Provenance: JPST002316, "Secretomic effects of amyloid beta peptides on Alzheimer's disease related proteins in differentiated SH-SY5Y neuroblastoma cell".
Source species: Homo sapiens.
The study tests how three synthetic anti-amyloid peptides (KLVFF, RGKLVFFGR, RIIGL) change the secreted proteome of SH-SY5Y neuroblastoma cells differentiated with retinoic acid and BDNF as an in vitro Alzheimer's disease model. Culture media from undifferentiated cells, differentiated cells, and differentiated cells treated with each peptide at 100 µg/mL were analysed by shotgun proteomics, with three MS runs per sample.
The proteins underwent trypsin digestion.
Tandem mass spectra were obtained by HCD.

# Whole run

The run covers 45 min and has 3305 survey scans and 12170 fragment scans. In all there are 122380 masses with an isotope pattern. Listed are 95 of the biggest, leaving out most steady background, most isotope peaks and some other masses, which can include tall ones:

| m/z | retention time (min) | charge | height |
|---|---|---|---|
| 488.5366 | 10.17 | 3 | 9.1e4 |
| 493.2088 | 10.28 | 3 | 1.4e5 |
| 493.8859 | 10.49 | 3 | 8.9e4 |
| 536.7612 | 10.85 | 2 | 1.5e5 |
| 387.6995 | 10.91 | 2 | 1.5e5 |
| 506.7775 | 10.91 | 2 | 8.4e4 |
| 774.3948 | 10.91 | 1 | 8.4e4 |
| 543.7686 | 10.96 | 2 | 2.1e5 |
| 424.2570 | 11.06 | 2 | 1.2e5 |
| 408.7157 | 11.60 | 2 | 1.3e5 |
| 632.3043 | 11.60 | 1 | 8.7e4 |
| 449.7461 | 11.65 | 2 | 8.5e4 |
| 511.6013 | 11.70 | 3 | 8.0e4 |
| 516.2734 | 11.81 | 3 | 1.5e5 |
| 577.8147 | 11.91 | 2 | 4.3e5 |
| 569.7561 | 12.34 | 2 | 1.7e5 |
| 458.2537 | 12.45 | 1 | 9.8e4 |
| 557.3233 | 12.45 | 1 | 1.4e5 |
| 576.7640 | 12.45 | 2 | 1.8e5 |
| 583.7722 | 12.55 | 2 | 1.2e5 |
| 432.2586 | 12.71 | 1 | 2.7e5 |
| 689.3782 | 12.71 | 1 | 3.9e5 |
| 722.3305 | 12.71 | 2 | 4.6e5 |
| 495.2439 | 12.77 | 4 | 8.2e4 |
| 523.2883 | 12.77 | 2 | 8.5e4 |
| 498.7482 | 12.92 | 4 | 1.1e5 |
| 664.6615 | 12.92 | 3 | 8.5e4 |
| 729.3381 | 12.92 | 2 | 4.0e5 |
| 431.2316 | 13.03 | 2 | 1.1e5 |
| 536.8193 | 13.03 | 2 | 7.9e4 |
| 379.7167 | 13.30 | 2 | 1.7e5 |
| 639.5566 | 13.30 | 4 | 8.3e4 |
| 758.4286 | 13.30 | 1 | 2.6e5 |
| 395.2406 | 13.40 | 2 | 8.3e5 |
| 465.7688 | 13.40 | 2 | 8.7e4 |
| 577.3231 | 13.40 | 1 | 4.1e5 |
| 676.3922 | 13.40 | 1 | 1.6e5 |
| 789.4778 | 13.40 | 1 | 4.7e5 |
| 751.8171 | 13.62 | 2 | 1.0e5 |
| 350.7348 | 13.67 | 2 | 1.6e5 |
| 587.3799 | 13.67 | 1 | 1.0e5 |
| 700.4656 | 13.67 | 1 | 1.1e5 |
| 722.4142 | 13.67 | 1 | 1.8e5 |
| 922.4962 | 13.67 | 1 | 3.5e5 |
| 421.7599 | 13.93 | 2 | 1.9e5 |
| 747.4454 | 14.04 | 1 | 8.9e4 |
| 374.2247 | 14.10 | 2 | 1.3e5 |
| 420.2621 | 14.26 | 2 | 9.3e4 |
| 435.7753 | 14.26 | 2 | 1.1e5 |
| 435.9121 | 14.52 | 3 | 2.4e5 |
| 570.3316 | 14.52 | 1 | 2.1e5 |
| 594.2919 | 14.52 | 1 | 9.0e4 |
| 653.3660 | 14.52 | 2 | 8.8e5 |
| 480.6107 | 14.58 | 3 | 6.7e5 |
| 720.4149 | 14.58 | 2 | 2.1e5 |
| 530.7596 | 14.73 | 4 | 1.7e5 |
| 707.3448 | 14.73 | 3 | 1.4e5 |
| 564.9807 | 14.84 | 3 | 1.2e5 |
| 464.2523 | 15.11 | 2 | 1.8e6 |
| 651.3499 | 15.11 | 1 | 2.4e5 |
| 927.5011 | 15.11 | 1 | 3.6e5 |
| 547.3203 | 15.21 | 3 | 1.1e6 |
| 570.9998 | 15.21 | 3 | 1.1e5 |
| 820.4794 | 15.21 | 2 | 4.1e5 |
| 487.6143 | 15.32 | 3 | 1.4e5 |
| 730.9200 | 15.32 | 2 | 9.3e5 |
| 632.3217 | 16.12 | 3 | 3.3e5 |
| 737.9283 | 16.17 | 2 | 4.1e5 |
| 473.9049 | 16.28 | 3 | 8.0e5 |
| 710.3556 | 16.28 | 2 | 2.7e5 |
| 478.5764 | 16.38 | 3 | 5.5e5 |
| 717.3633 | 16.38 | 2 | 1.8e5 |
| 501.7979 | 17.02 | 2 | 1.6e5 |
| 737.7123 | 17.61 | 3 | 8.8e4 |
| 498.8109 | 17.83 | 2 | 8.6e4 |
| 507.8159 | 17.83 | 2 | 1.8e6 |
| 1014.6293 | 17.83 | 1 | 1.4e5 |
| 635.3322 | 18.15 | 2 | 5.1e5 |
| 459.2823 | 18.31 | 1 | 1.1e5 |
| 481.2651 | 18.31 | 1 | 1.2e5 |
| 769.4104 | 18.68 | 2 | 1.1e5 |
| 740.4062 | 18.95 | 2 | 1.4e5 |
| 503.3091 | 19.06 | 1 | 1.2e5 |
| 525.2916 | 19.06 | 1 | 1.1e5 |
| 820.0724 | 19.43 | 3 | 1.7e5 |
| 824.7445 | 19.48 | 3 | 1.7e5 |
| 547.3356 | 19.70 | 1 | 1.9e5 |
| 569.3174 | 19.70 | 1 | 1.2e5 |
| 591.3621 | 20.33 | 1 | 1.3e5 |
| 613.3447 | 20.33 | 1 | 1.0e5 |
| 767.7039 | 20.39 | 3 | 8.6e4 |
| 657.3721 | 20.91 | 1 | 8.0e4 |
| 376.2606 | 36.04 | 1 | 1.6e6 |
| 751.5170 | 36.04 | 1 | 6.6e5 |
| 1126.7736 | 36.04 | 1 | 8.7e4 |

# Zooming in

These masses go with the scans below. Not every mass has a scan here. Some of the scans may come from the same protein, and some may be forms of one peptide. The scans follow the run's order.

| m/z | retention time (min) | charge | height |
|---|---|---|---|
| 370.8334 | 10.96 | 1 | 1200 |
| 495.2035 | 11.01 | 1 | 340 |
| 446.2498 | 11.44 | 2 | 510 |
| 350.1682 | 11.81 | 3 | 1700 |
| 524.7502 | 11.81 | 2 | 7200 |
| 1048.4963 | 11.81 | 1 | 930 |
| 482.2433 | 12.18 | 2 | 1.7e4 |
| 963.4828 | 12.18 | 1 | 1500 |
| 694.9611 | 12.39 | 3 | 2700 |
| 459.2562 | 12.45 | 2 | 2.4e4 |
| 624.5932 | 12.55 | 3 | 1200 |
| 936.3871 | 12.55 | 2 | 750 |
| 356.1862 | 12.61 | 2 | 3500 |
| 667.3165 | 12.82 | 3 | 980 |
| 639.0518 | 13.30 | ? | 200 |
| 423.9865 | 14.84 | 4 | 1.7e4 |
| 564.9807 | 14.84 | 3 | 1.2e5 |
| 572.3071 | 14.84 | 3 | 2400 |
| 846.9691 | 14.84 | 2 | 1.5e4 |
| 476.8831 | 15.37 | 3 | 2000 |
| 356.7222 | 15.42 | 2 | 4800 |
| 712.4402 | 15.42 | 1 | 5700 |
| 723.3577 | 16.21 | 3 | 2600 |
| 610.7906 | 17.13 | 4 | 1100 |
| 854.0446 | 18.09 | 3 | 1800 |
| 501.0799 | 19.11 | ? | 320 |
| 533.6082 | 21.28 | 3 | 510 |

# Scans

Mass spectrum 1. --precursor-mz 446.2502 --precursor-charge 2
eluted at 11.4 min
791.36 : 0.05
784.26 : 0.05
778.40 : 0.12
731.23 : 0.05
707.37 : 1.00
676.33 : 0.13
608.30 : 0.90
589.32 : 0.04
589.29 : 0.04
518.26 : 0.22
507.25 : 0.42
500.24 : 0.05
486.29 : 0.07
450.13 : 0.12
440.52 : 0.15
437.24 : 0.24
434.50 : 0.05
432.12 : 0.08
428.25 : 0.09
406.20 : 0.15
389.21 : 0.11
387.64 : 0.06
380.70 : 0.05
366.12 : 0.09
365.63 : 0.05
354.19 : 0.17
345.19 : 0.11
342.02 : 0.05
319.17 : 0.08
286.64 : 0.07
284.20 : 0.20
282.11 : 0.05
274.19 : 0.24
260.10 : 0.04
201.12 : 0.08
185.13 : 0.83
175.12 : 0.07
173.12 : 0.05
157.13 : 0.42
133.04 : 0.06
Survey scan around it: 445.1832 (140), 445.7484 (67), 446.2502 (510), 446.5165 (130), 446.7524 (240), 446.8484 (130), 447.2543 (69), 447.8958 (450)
Match: LAVTTSGSR
Certainty: near certain, 99%
Explained peaks:
157.13 → a2
175.12 → y1
185.13 → b2
201.12 → internal-VT
284.20 → b3
319.17 → y3
345.19 → y7-H2O++
354.19 → y7++
380.70 → y8-H2O++
406.20 → y4
437.24 → p-H2O++
486.29 → b5
507.25 → y5
608.30 → y6
707.37 → y7
778.40 → y8

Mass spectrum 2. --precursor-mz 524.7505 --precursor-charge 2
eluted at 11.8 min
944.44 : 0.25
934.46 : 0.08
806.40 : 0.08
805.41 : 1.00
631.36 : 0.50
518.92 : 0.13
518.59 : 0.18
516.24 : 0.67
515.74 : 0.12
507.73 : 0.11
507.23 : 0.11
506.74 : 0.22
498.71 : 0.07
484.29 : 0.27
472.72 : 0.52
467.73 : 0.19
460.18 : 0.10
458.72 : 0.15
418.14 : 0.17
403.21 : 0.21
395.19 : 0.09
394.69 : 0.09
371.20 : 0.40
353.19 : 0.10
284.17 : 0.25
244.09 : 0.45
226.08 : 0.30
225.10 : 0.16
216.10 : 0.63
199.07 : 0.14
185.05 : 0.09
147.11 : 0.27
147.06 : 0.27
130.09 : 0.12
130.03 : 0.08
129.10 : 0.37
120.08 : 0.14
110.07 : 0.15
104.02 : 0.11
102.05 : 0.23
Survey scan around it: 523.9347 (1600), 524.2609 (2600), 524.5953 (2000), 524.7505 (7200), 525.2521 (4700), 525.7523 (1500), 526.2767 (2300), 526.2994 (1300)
Match: NEC(pam)FLSHK
Certainty: very likely, 90%
Explained peaks:
110.07 → Imm-H
120.08 → Imm-F
129.10 → y1-H2O
130.09 → y1-NH3
147.11 → y1
216.10 → a2
225.10 → internal-SH
226.08 → b2-H2O
244.09 → b2
284.17 → y2
353.19 → y3-H2O
371.20 → y3
394.69 → y6-NH3++
403.21 → y6++
418.14 → b3
458.72 → y7-H2O++
467.73 → y7++
484.29 → y4
515.74 → p-H2O++
516.24 → p-NH3++
631.36 → y5
805.41 → y6
934.46 → y7

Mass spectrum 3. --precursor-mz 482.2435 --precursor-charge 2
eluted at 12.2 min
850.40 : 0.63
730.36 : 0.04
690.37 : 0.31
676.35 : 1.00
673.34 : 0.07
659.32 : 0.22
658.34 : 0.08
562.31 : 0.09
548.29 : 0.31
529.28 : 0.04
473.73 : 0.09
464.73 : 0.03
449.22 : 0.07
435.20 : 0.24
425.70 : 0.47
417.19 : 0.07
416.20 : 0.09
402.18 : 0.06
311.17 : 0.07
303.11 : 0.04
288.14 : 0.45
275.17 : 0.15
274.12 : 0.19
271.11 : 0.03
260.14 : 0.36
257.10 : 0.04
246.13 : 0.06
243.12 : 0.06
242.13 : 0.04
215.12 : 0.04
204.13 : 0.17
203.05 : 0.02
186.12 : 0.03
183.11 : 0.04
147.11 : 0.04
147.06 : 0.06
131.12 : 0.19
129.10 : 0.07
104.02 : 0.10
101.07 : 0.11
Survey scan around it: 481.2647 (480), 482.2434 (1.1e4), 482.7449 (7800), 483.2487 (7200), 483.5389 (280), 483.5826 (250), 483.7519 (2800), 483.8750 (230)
Match: LC(pam)QLC(cam)AGK
Certainty: very likely, 90%
Explained peaks:
147.11 → y1
204.13 → y2
246.13 → internal-LC(cam)-CO
260.14 → a2
274.12 → internal-LC(cam)
275.17 → y3
288.14 → b2
303.11 → internal-C(pam)Q
402.18 → internal-QLC(cam)
416.20 → b3
417.19 → y7-NH3++
425.70 → y7++
435.20 → y4
473.73 → p-NH3++
529.28 → b4
548.29 → y5
659.32 → y6-NH3
676.35 → y6
850.40 → y7

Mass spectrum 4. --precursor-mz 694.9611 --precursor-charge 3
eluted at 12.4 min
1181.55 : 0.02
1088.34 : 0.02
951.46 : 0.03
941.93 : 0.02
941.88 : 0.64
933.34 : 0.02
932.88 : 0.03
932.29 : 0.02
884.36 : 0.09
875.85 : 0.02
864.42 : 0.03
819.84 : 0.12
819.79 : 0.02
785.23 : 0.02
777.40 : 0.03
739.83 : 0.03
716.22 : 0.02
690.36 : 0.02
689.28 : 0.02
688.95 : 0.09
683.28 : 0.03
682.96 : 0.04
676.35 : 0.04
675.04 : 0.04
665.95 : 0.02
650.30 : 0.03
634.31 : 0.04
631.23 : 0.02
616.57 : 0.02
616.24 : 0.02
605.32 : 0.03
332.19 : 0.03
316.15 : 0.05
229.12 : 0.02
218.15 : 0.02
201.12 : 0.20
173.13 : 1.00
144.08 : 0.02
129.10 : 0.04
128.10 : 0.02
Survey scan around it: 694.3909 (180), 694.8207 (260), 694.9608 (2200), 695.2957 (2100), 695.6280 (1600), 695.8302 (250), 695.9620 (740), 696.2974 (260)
Match: SLDEC(cam)C(pam)HSESSTAC(cam)LNAK
Certainty: likely, 70%
Explained peaks:
173.13 → a2
201.12 → b2
218.15 → y2
316.15 → b3
332.19 → y3
605.32 → y5
665.95 → y17+++
676.35 → y6
688.95 → p-H2O+++
689.28 → p-NH3+++
739.83 → y13++
777.40 → y7
819.79 → b14++
819.84 → y14++
864.42 → y8
875.85 → y15-NH3++
884.36 → y15++
932.88 → y16-H2O++
933.34 → b16++
941.88 → y16++
951.46 → y9

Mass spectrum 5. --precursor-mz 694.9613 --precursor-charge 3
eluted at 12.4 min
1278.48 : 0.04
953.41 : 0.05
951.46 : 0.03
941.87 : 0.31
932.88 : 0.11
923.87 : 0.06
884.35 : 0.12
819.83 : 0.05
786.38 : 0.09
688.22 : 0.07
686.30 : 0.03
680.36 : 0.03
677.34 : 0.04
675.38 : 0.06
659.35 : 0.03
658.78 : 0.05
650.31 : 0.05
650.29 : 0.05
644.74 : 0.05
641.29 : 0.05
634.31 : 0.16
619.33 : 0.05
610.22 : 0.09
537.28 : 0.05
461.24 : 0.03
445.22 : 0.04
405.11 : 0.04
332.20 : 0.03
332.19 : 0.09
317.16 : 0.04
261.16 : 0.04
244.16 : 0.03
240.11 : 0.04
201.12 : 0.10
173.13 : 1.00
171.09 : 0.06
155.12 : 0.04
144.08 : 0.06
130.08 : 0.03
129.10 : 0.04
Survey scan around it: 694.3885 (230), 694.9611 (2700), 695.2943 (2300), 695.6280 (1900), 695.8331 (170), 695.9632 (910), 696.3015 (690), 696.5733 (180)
Match: SLDEC(cam)C(cam)HSE(me)SSTAC(cam)LNAK
Certainty: long shot, 35%
Explained peaks:
173.13 → a2
201.12 → b2
332.19 → y3
610.22 → b10++
644.74 → b11-H2O++
819.83 → y14++
884.35 → y15++
932.88 → y16-H2O++
941.87 → y16++
951.46 → y9

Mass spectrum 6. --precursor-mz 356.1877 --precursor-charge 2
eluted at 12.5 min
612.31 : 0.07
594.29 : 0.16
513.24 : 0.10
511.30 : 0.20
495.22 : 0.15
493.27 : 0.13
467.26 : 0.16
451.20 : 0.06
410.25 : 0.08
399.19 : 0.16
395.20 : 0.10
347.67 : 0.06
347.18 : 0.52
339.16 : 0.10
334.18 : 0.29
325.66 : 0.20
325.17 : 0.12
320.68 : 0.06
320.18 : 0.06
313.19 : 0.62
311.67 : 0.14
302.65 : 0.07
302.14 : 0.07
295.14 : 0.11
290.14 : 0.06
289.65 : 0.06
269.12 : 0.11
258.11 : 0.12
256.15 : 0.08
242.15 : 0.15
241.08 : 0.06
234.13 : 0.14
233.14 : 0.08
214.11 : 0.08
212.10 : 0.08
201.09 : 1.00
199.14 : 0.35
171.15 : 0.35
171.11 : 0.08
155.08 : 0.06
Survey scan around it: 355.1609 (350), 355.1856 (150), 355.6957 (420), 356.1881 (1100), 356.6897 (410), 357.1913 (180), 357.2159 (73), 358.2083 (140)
Match: VVNPTE(-h2o)A
Certainty: toss-up, 50%
Other candidates: VVNPT(-h2o)EA - long shot, 30%
From: Thyroxine-binding globulin (SERPINA7, P05543)
Explained peaks for the leading candidate:
171.15 → a2
199.14 → b2
201.09 → y2
302.14 → y3
313.19 → b3
347.18 → p-H2O++
347.67 → p-NH3++
399.19 → y4
410.25 → b4
493.27 → b5-H2O
495.22 → y5-H2O
511.30 → b5
513.24 → y5
594.29 → y6-H2O
612.31 → y6

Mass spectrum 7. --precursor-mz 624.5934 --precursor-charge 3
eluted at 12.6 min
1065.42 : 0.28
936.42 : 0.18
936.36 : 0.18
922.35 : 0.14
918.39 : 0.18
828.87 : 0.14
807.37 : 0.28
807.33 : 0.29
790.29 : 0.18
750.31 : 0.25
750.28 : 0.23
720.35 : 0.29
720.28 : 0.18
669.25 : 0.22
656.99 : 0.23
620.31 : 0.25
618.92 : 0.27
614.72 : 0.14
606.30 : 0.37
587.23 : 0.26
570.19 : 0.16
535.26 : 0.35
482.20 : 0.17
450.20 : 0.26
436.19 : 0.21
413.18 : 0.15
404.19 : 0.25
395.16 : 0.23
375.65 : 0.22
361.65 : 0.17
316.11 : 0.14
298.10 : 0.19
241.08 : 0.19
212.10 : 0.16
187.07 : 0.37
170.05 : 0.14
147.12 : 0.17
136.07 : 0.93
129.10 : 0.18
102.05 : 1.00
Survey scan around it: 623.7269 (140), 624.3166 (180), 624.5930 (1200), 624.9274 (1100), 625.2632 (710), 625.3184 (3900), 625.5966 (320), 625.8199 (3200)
Match: NPSNC(pam)YGEESNAVC(cam)EK
Certainty: very likely, 85%
Explained peaks:
136.07 → Imm-Y
147.12 → y1
212.10 → b2
395.16 → b4-H2O
404.19 → y7++
413.18 → b4
436.19 → y3
535.26 → y4
570.19 → b5-NH3
587.23 → b5
606.30 → y5
618.92 → p-NH3+++
750.28 → b6
790.29 → b7-NH3
807.33 → b7
807.37 → y7
918.39 → y8-H2O
936.36 → b8
936.42 → y8

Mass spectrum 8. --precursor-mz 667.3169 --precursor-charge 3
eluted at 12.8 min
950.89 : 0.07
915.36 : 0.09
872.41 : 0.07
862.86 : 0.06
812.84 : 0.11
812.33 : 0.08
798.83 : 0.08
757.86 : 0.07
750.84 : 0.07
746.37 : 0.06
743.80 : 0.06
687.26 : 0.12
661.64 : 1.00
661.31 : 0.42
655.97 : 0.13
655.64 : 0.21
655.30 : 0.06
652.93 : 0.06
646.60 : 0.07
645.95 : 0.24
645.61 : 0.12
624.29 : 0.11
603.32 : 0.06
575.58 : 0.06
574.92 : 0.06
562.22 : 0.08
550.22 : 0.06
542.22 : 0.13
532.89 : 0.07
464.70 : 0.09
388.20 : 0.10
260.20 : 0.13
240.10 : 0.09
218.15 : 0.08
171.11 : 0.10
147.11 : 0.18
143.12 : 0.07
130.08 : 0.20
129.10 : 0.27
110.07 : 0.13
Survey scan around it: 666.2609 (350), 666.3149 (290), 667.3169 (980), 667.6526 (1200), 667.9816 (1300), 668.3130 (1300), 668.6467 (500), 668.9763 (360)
Match: QQTQHAVEGDC(cam)DIHVLK plus a sodium ion in place of a proton (+21.982 Da), site not determined
Certainty: toss-up, 40%
Explained peaks:
110.07 → Imm-H
129.10 → y1-H2O
130.08 → y1-NH3
147.11 → y1
171.11 → internal-AV
240.10 → b2-NH3
260.20 → y2
388.20 → b7-H2O++
550.22 → b10-NH3++
661.31 → p-H2O+++
661.64 → p-NH3+++
687.26 → b12-H2O++
743.80 → b13-H2O++
757.86 → y13++
812.33 → b14-H2O++
812.84 → b14-NH3++
872.41 → y15++

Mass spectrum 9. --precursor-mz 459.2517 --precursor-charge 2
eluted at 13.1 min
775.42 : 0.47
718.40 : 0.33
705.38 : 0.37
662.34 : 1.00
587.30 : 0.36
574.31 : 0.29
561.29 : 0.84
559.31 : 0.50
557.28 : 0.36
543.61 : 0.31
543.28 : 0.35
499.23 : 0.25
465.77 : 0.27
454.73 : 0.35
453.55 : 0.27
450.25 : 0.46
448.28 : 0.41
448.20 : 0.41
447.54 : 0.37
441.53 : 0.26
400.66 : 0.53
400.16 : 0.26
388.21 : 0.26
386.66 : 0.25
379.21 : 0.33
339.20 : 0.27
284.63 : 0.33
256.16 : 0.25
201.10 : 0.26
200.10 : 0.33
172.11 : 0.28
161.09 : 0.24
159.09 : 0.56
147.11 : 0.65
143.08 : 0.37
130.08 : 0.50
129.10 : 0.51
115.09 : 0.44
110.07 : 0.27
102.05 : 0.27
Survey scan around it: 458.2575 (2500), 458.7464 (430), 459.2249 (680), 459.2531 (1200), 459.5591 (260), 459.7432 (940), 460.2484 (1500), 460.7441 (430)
Match: AALTID(cam)EK
Certainty: toss-up, 40%
Other candidates: AALTIDE(cam)K - long shot, 35%
Explained peaks for the leading candidate:
115.09 → a2
129.10 → y1-H2O
130.08 → y1-NH3
143.08 → b2
147.11 → y1
256.16 → b3
339.20 → b4-H2O
379.21 → y6-H2O++
388.21 → y6++
448.20 → y3
450.25 → p-H2O++
543.28 → y4-H2O
561.29 → y4
662.34 → y5
775.42 → y6

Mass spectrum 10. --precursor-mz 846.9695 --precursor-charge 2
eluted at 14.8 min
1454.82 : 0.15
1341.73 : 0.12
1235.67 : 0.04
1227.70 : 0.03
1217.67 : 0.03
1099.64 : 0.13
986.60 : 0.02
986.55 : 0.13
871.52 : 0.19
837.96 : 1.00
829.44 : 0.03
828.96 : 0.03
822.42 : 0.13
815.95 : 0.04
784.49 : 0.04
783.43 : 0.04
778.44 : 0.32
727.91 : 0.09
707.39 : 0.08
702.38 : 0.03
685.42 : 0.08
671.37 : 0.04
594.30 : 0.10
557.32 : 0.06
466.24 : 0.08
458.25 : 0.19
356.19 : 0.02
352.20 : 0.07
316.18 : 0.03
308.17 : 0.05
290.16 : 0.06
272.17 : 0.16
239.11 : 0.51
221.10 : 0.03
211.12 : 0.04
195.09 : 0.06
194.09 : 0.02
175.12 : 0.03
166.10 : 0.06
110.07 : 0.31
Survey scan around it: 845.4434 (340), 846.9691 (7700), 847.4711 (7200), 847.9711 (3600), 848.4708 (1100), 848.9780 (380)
Match: HTLNQIDSVKVWPR
Certainty: near certain, 99%
Explained peaks:
110.07 → Imm-H
175.12 → y1
211.12 → a2
221.10 → b2-H2O
239.11 → b2
272.17 → y2
352.20 → b3
356.19 → internal-LNQ
458.25 → y3
466.24 → b4
557.32 → y4
594.30 → b5
671.37 → y11++
685.42 → y5
702.38 → b12-H2O++
707.39 → b6
727.91 → y12++
778.44 → y13++
784.49 → y6
822.42 → b7
837.96 → p-H2O++
871.52 → y7
986.55 → y8
1099.64 → y9
1217.67 → b11-H2O
1227.70 → y10
1235.67 → b11
1341.73 → y11
1454.82 → y12

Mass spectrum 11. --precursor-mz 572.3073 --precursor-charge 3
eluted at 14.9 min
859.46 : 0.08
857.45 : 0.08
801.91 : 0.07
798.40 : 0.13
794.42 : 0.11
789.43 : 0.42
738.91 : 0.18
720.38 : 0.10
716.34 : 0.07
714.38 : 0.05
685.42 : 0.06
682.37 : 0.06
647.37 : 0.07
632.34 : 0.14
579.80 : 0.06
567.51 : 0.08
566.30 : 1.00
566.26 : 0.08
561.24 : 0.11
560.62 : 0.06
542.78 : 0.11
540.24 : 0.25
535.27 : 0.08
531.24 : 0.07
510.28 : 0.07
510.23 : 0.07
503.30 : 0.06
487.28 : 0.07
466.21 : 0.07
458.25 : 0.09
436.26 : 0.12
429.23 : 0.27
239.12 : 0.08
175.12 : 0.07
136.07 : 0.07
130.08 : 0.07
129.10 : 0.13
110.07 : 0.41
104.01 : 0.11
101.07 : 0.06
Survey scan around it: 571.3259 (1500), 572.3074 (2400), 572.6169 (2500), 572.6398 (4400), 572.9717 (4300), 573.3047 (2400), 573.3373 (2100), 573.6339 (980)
Against scan 10, the neutral mass is about 21.98 Da heavier. Shared peaks include that scan's b2, y1, y3 and y5. Shifted by that mass, divided by the ion's charge: that scan's y11++ to 682.37, y12++ to 738.91, y13++ to 789.43.
Match: HTLNQIDSVKVWPR, carrying a sodium ion in place of a proton (+21.982 Da) at an undetermined site
Certainty: very likely, 90%
Explained peaks:
110.07 → Imm-H
175.12 → y1
239.12 → b2
436.26 → y7++
458.25 → y3
466.21 → b8++
566.30 → p-H2O+++
579.80 → b10++
682.37 → y11++
685.42 → y5
738.91 → y12++
789.43 → y13++

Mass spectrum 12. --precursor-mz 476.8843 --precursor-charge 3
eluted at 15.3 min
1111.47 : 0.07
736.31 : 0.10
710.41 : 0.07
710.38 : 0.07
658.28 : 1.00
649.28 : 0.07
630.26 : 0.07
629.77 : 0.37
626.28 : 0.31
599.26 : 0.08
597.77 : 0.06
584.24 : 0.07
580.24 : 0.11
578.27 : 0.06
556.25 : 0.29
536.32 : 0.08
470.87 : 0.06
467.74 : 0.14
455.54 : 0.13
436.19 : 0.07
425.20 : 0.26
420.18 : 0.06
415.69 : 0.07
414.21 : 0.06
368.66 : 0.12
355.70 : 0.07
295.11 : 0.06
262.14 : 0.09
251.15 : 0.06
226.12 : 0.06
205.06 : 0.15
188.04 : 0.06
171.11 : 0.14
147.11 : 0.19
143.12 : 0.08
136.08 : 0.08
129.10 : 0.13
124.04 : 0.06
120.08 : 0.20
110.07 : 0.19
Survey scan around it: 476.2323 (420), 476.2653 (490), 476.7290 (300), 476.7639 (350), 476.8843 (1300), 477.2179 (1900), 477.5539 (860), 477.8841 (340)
Match: LGM(ox)FDLHYC(pam)DK
Certainty: very likely, 90%
Explained peaks:
110.07 → Imm-H
120.08 → Imm-F
136.08 → Imm-Y
143.12 → a2
147.11 → y1
171.11 → b2
262.14 → y2
368.66 → y5++
414.21 → internal-LHY
415.69 → b7++
420.18 → y9+++
425.20 → y6++
436.19 → y3
470.87 → p-H2O+++
556.25 → y8++
580.24 → b5
597.77 → y9-CH4SO++
599.26 → y4
626.28 → y10-CH4SO++
629.77 → y9++
649.28 → y10-H2O++
658.28 → y10++
736.31 → y5
1111.47 → y8

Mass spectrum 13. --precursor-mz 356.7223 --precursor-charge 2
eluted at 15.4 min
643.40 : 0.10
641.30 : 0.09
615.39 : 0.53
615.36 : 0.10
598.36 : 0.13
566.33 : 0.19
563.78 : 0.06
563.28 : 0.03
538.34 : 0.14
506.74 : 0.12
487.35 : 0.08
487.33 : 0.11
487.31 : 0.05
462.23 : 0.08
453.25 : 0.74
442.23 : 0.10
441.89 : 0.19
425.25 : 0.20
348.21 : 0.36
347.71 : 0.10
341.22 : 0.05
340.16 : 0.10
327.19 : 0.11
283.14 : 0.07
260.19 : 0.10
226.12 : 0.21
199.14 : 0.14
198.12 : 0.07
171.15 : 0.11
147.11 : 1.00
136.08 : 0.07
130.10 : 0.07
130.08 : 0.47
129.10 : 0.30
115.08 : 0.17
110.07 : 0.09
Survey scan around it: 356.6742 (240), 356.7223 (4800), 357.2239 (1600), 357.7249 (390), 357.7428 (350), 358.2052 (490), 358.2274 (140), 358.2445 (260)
Match: PQGGILK
Certainty: near certain, 98%
From: Isoform Beta-3 of Beta-chimaerin (CHN2, P52757-9)
Explained peaks:
129.10 → y1-H2O
130.08 → y1-NH3
147.11 → y1
198.12 → a2
226.12 → b2
260.19 → y2
283.14 → b3
340.16 → b4
341.22 → internal-GGIL
347.71 → p-H2O++
348.21 → p-NH3++
425.25 → a5
453.25 → b5
487.33 → y5
566.33 → b6
598.36 → y6-NH3
615.39 → y6

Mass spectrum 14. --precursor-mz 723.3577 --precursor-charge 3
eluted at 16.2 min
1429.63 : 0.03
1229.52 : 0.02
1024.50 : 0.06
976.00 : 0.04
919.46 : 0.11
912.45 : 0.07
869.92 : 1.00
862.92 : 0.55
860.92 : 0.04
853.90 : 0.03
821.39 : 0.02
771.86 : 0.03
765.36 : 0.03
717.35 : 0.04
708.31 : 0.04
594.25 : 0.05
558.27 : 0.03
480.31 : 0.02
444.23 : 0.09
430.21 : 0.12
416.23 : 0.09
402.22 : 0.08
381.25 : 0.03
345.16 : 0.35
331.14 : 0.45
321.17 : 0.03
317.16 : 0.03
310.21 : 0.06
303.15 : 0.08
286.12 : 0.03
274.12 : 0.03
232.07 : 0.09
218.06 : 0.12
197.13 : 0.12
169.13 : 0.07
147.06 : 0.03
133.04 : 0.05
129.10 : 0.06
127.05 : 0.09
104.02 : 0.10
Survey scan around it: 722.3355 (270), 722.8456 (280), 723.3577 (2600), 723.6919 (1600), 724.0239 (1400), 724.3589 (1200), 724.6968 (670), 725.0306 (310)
Match: C(cam)GLVPVLAENYKTEGE(me)SC(cam)K
Certainty: long shot, 30%
Explained peaks:
129.10 → y1-H2O
133.04 → a1
218.06 → b2
303.15 → a3
310.21 → internal-LVP
331.14 → b3
381.25 → internal-PVLA
402.22 → a4
430.21 → b4
594.25 → y5
717.35 → p-H2O+++
771.86 → y13++
821.39 → y14++
860.92 → y15-H2O++
869.92 → y15++
919.46 → y16++
976.00 → y17++
1429.63 → y12

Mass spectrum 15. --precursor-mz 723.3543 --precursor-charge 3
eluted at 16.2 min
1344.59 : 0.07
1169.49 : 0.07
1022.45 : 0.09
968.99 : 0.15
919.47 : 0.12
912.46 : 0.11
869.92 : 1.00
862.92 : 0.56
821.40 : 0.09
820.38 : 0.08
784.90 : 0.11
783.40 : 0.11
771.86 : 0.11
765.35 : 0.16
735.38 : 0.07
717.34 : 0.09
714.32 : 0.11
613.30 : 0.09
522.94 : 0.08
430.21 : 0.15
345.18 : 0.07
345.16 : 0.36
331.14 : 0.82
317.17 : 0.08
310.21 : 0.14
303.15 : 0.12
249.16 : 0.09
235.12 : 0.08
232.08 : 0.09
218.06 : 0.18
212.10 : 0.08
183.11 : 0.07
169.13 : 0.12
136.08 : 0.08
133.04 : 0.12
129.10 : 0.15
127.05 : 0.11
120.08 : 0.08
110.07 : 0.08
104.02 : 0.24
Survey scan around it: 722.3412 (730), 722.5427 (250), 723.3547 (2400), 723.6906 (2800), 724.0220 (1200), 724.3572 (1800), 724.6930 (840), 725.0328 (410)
Match: C(pam)GLVPVLAENYKTEGESC(cam)K
Certainty: toss-up, 40%
Explained peaks:
136.08 → Imm-Y
232.08 → b2
310.21 → internal-LVP
317.17 → a3
345.16 → b3
717.34 → p-H2O+++
862.92 → y15++
912.46 → y16++
968.99 → y17++
1344.59 → y11

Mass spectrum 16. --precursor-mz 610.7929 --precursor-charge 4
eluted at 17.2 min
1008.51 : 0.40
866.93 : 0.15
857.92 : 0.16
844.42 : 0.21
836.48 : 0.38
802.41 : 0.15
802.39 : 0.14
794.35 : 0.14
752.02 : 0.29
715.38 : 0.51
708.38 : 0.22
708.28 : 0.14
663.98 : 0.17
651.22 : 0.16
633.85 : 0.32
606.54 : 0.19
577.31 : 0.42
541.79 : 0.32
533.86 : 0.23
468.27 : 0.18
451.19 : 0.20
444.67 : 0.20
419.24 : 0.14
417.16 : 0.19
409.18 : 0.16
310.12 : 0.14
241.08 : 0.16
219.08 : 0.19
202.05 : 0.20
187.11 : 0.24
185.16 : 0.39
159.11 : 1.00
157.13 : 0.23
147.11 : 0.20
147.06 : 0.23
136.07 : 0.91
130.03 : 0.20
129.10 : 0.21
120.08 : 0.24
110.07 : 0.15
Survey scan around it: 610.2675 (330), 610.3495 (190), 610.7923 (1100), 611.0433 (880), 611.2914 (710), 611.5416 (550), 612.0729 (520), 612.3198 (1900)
Match: SVDDYQEC(pam)YLAM(ox)VPSHAVVAR
Certainty: very likely, 90%
Explained peaks:
110.07 → Imm-H
136.07 → Imm-Y
159.11 → a2
187.11 → b2
219.08 → internal-AM(ox)
417.16 → b4
468.27 → y9++
541.79 → y10++
577.31 → y11++
633.85 → y12++
708.28 → b6
715.38 → y13++
752.02 → y19+++
802.41 → y14++
836.48 → y8
857.92 → y15-H2O++
866.93 → y15++

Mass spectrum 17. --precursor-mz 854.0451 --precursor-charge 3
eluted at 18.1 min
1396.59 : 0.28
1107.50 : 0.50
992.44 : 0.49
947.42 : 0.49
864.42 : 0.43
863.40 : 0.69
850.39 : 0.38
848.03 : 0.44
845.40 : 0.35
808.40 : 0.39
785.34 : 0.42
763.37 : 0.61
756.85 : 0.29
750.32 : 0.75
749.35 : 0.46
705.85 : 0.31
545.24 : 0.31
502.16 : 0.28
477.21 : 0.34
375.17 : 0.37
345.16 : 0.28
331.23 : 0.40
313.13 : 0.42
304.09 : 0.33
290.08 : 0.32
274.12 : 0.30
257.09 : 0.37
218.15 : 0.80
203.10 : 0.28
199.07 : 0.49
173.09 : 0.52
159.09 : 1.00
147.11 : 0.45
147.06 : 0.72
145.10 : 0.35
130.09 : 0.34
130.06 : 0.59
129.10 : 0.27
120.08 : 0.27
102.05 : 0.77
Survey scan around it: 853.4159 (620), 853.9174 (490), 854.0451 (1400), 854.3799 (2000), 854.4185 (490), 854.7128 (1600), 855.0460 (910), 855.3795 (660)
Match: WSGFSGGAIEC(cam)ETAE(me)NTEEC(cam)IAK
Certainty: long shot, 30%
Explained peaks:
102.05 → Imm-E
120.08 → Imm-F
129.10 → y1-H2O
130.09 → y1-NH3
145.10 → internal-TA-CO
147.11 → y1
159.09 → Imm-W
173.09 → internal-TA
218.15 → y2
274.12 → b2
290.08 → internal-EC(cam)
313.13 → b3-H2O
331.23 → y3
345.16 → internal-C(cam)IA
545.24 → y9-H2O++
749.35 → y6
750.32 → b8
848.03 → p-H2O+++
850.39 → y7
863.40 → b9
947.42 → y8-NH3
992.44 → b10
1107.50 → y9

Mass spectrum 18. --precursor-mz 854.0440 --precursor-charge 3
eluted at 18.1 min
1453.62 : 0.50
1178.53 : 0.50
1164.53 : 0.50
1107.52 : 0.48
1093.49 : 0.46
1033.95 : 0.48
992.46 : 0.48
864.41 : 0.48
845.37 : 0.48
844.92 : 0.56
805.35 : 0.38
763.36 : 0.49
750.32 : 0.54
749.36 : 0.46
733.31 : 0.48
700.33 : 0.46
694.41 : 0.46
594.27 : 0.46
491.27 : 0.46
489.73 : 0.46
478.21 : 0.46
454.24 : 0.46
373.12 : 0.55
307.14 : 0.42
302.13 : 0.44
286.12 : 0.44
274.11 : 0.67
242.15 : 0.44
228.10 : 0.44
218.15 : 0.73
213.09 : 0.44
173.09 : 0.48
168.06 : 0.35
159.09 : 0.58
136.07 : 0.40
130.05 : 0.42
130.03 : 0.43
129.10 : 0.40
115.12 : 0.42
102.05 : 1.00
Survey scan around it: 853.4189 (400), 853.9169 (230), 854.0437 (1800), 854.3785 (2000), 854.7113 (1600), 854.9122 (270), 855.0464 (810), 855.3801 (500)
Match: WSGFSGGAIEC(cam)ETAENTE(me)EC(cam)IAK
Certainty: toss-up, 40%
Other candidates: WSGFSGGAIEC(cam)ETAENTEE(me)C(cam)IAK - toss-up, 40%
Explained peaks for the leading candidate:
159.09 → Imm-W
218.15 → y2
274.11 → b2
478.21 → b4
489.73 → y8++
491.27 → y4
750.32 → b8
763.36 → y6
864.41 → y7
992.46 → b10
1107.52 → y9
1178.53 → y10
1453.62 → b14

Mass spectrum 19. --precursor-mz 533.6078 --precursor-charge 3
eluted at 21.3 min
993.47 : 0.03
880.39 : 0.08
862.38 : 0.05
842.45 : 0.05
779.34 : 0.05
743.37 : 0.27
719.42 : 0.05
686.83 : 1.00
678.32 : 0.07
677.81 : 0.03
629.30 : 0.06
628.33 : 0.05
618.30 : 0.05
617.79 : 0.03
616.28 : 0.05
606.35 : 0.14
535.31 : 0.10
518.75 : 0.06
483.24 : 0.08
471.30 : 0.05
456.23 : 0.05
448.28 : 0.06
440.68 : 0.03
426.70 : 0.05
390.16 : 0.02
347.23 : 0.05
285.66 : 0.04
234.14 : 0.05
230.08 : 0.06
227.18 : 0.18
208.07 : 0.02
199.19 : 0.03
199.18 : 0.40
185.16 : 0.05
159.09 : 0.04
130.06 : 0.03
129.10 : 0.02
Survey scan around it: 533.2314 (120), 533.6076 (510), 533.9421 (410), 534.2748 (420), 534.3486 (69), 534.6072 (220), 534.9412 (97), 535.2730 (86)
Match: LLDNWDTLASTLSK plus a sodium ion in place of a proton (+21.982 Da), site not determined
Certainty: very likely, 90%
Explained peaks:
129.10 → y1-H2O
159.09 → Imm-W
199.18 → a2
227.18 → b2
234.14 → y2
347.23 → y3
448.28 → y4
535.31 → y5
606.35 → y6
629.30 → y11++
677.81 → y12-H2O++
678.32 → y12-NH3++
686.83 → y12++
719.42 → y7
743.37 → y13++
779.34 → b6
862.38 → b7-H2O
880.39 → b7
993.47 → b8

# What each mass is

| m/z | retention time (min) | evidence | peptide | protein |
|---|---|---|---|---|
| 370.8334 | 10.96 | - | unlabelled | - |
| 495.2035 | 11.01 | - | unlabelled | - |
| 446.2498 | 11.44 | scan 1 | LAVTTSGSR | - |
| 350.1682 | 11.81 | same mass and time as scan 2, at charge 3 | NEC(pam)FLSHK | - |
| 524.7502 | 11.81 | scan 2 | NEC(pam)FLSHK | - |
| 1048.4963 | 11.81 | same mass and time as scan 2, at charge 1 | NEC(pam)FLSHK | - |
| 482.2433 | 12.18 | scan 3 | LC(pam)QLC(cam)AGK | - |
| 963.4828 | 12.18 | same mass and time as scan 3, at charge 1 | LC(pam)QLC(cam)AGK | - |
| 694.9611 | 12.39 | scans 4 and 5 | SLDEC(cam)C(pam)HSESSTAC(cam)LNAK (uncertain) | - |
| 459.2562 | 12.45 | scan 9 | AALTID(cam)EK (only a guess) | - |
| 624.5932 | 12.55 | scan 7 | NPSNC(pam)YGEESNAVC(cam)EK | - |
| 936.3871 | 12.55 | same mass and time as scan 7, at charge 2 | NPSNC(pam)YGEESNAVC(cam)EK | - |
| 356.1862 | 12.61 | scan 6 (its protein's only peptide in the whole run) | VVNPTE(-h2o)A (site uncertain) | SERPINA7 (rests on one peptide) |
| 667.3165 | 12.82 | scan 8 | QQTQHAVEGDC(cam)DIHVLK with a sodium ion in place of a proton (+21.982 Da); the site is not settled (only a guess) | - |
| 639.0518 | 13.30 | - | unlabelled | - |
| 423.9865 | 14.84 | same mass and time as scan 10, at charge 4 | HTLNQIDSVKVWPR | - |
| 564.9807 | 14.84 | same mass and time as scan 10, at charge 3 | HTLNQIDSVKVWPR | - |
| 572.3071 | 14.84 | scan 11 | HTLNQIDSVKVWPR with a sodium ion in place of a proton (+21.982 Da) (unlocalised) | - |
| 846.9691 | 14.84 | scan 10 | HTLNQIDSVKVWPR | - |
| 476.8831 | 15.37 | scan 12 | LGM(ox)FDLHYC(pam)DK | - |
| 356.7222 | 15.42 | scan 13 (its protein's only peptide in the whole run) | PQGGILK | CHN2 (rests on one peptide) |
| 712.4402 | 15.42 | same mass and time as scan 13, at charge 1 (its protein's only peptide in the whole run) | PQGGILK | CHN2 (rests on one peptide) |
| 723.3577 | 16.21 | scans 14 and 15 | C(pam)GLVPVLAENYKTEGESC(cam)K (only a guess) | - |
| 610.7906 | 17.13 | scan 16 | SVDDYQEC(pam)YLAM(ox)VPSHAVVAR | - |
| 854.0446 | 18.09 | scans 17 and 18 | WSGFSGGAIEC(cam)ETAENTE(me)EC(cam)IAK (site uncertain) | - |
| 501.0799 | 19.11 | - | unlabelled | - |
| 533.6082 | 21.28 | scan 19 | LLDNWDTLASTLSK with a sodium ion in place of a proton (+21.982 Da); the site is not settled | - |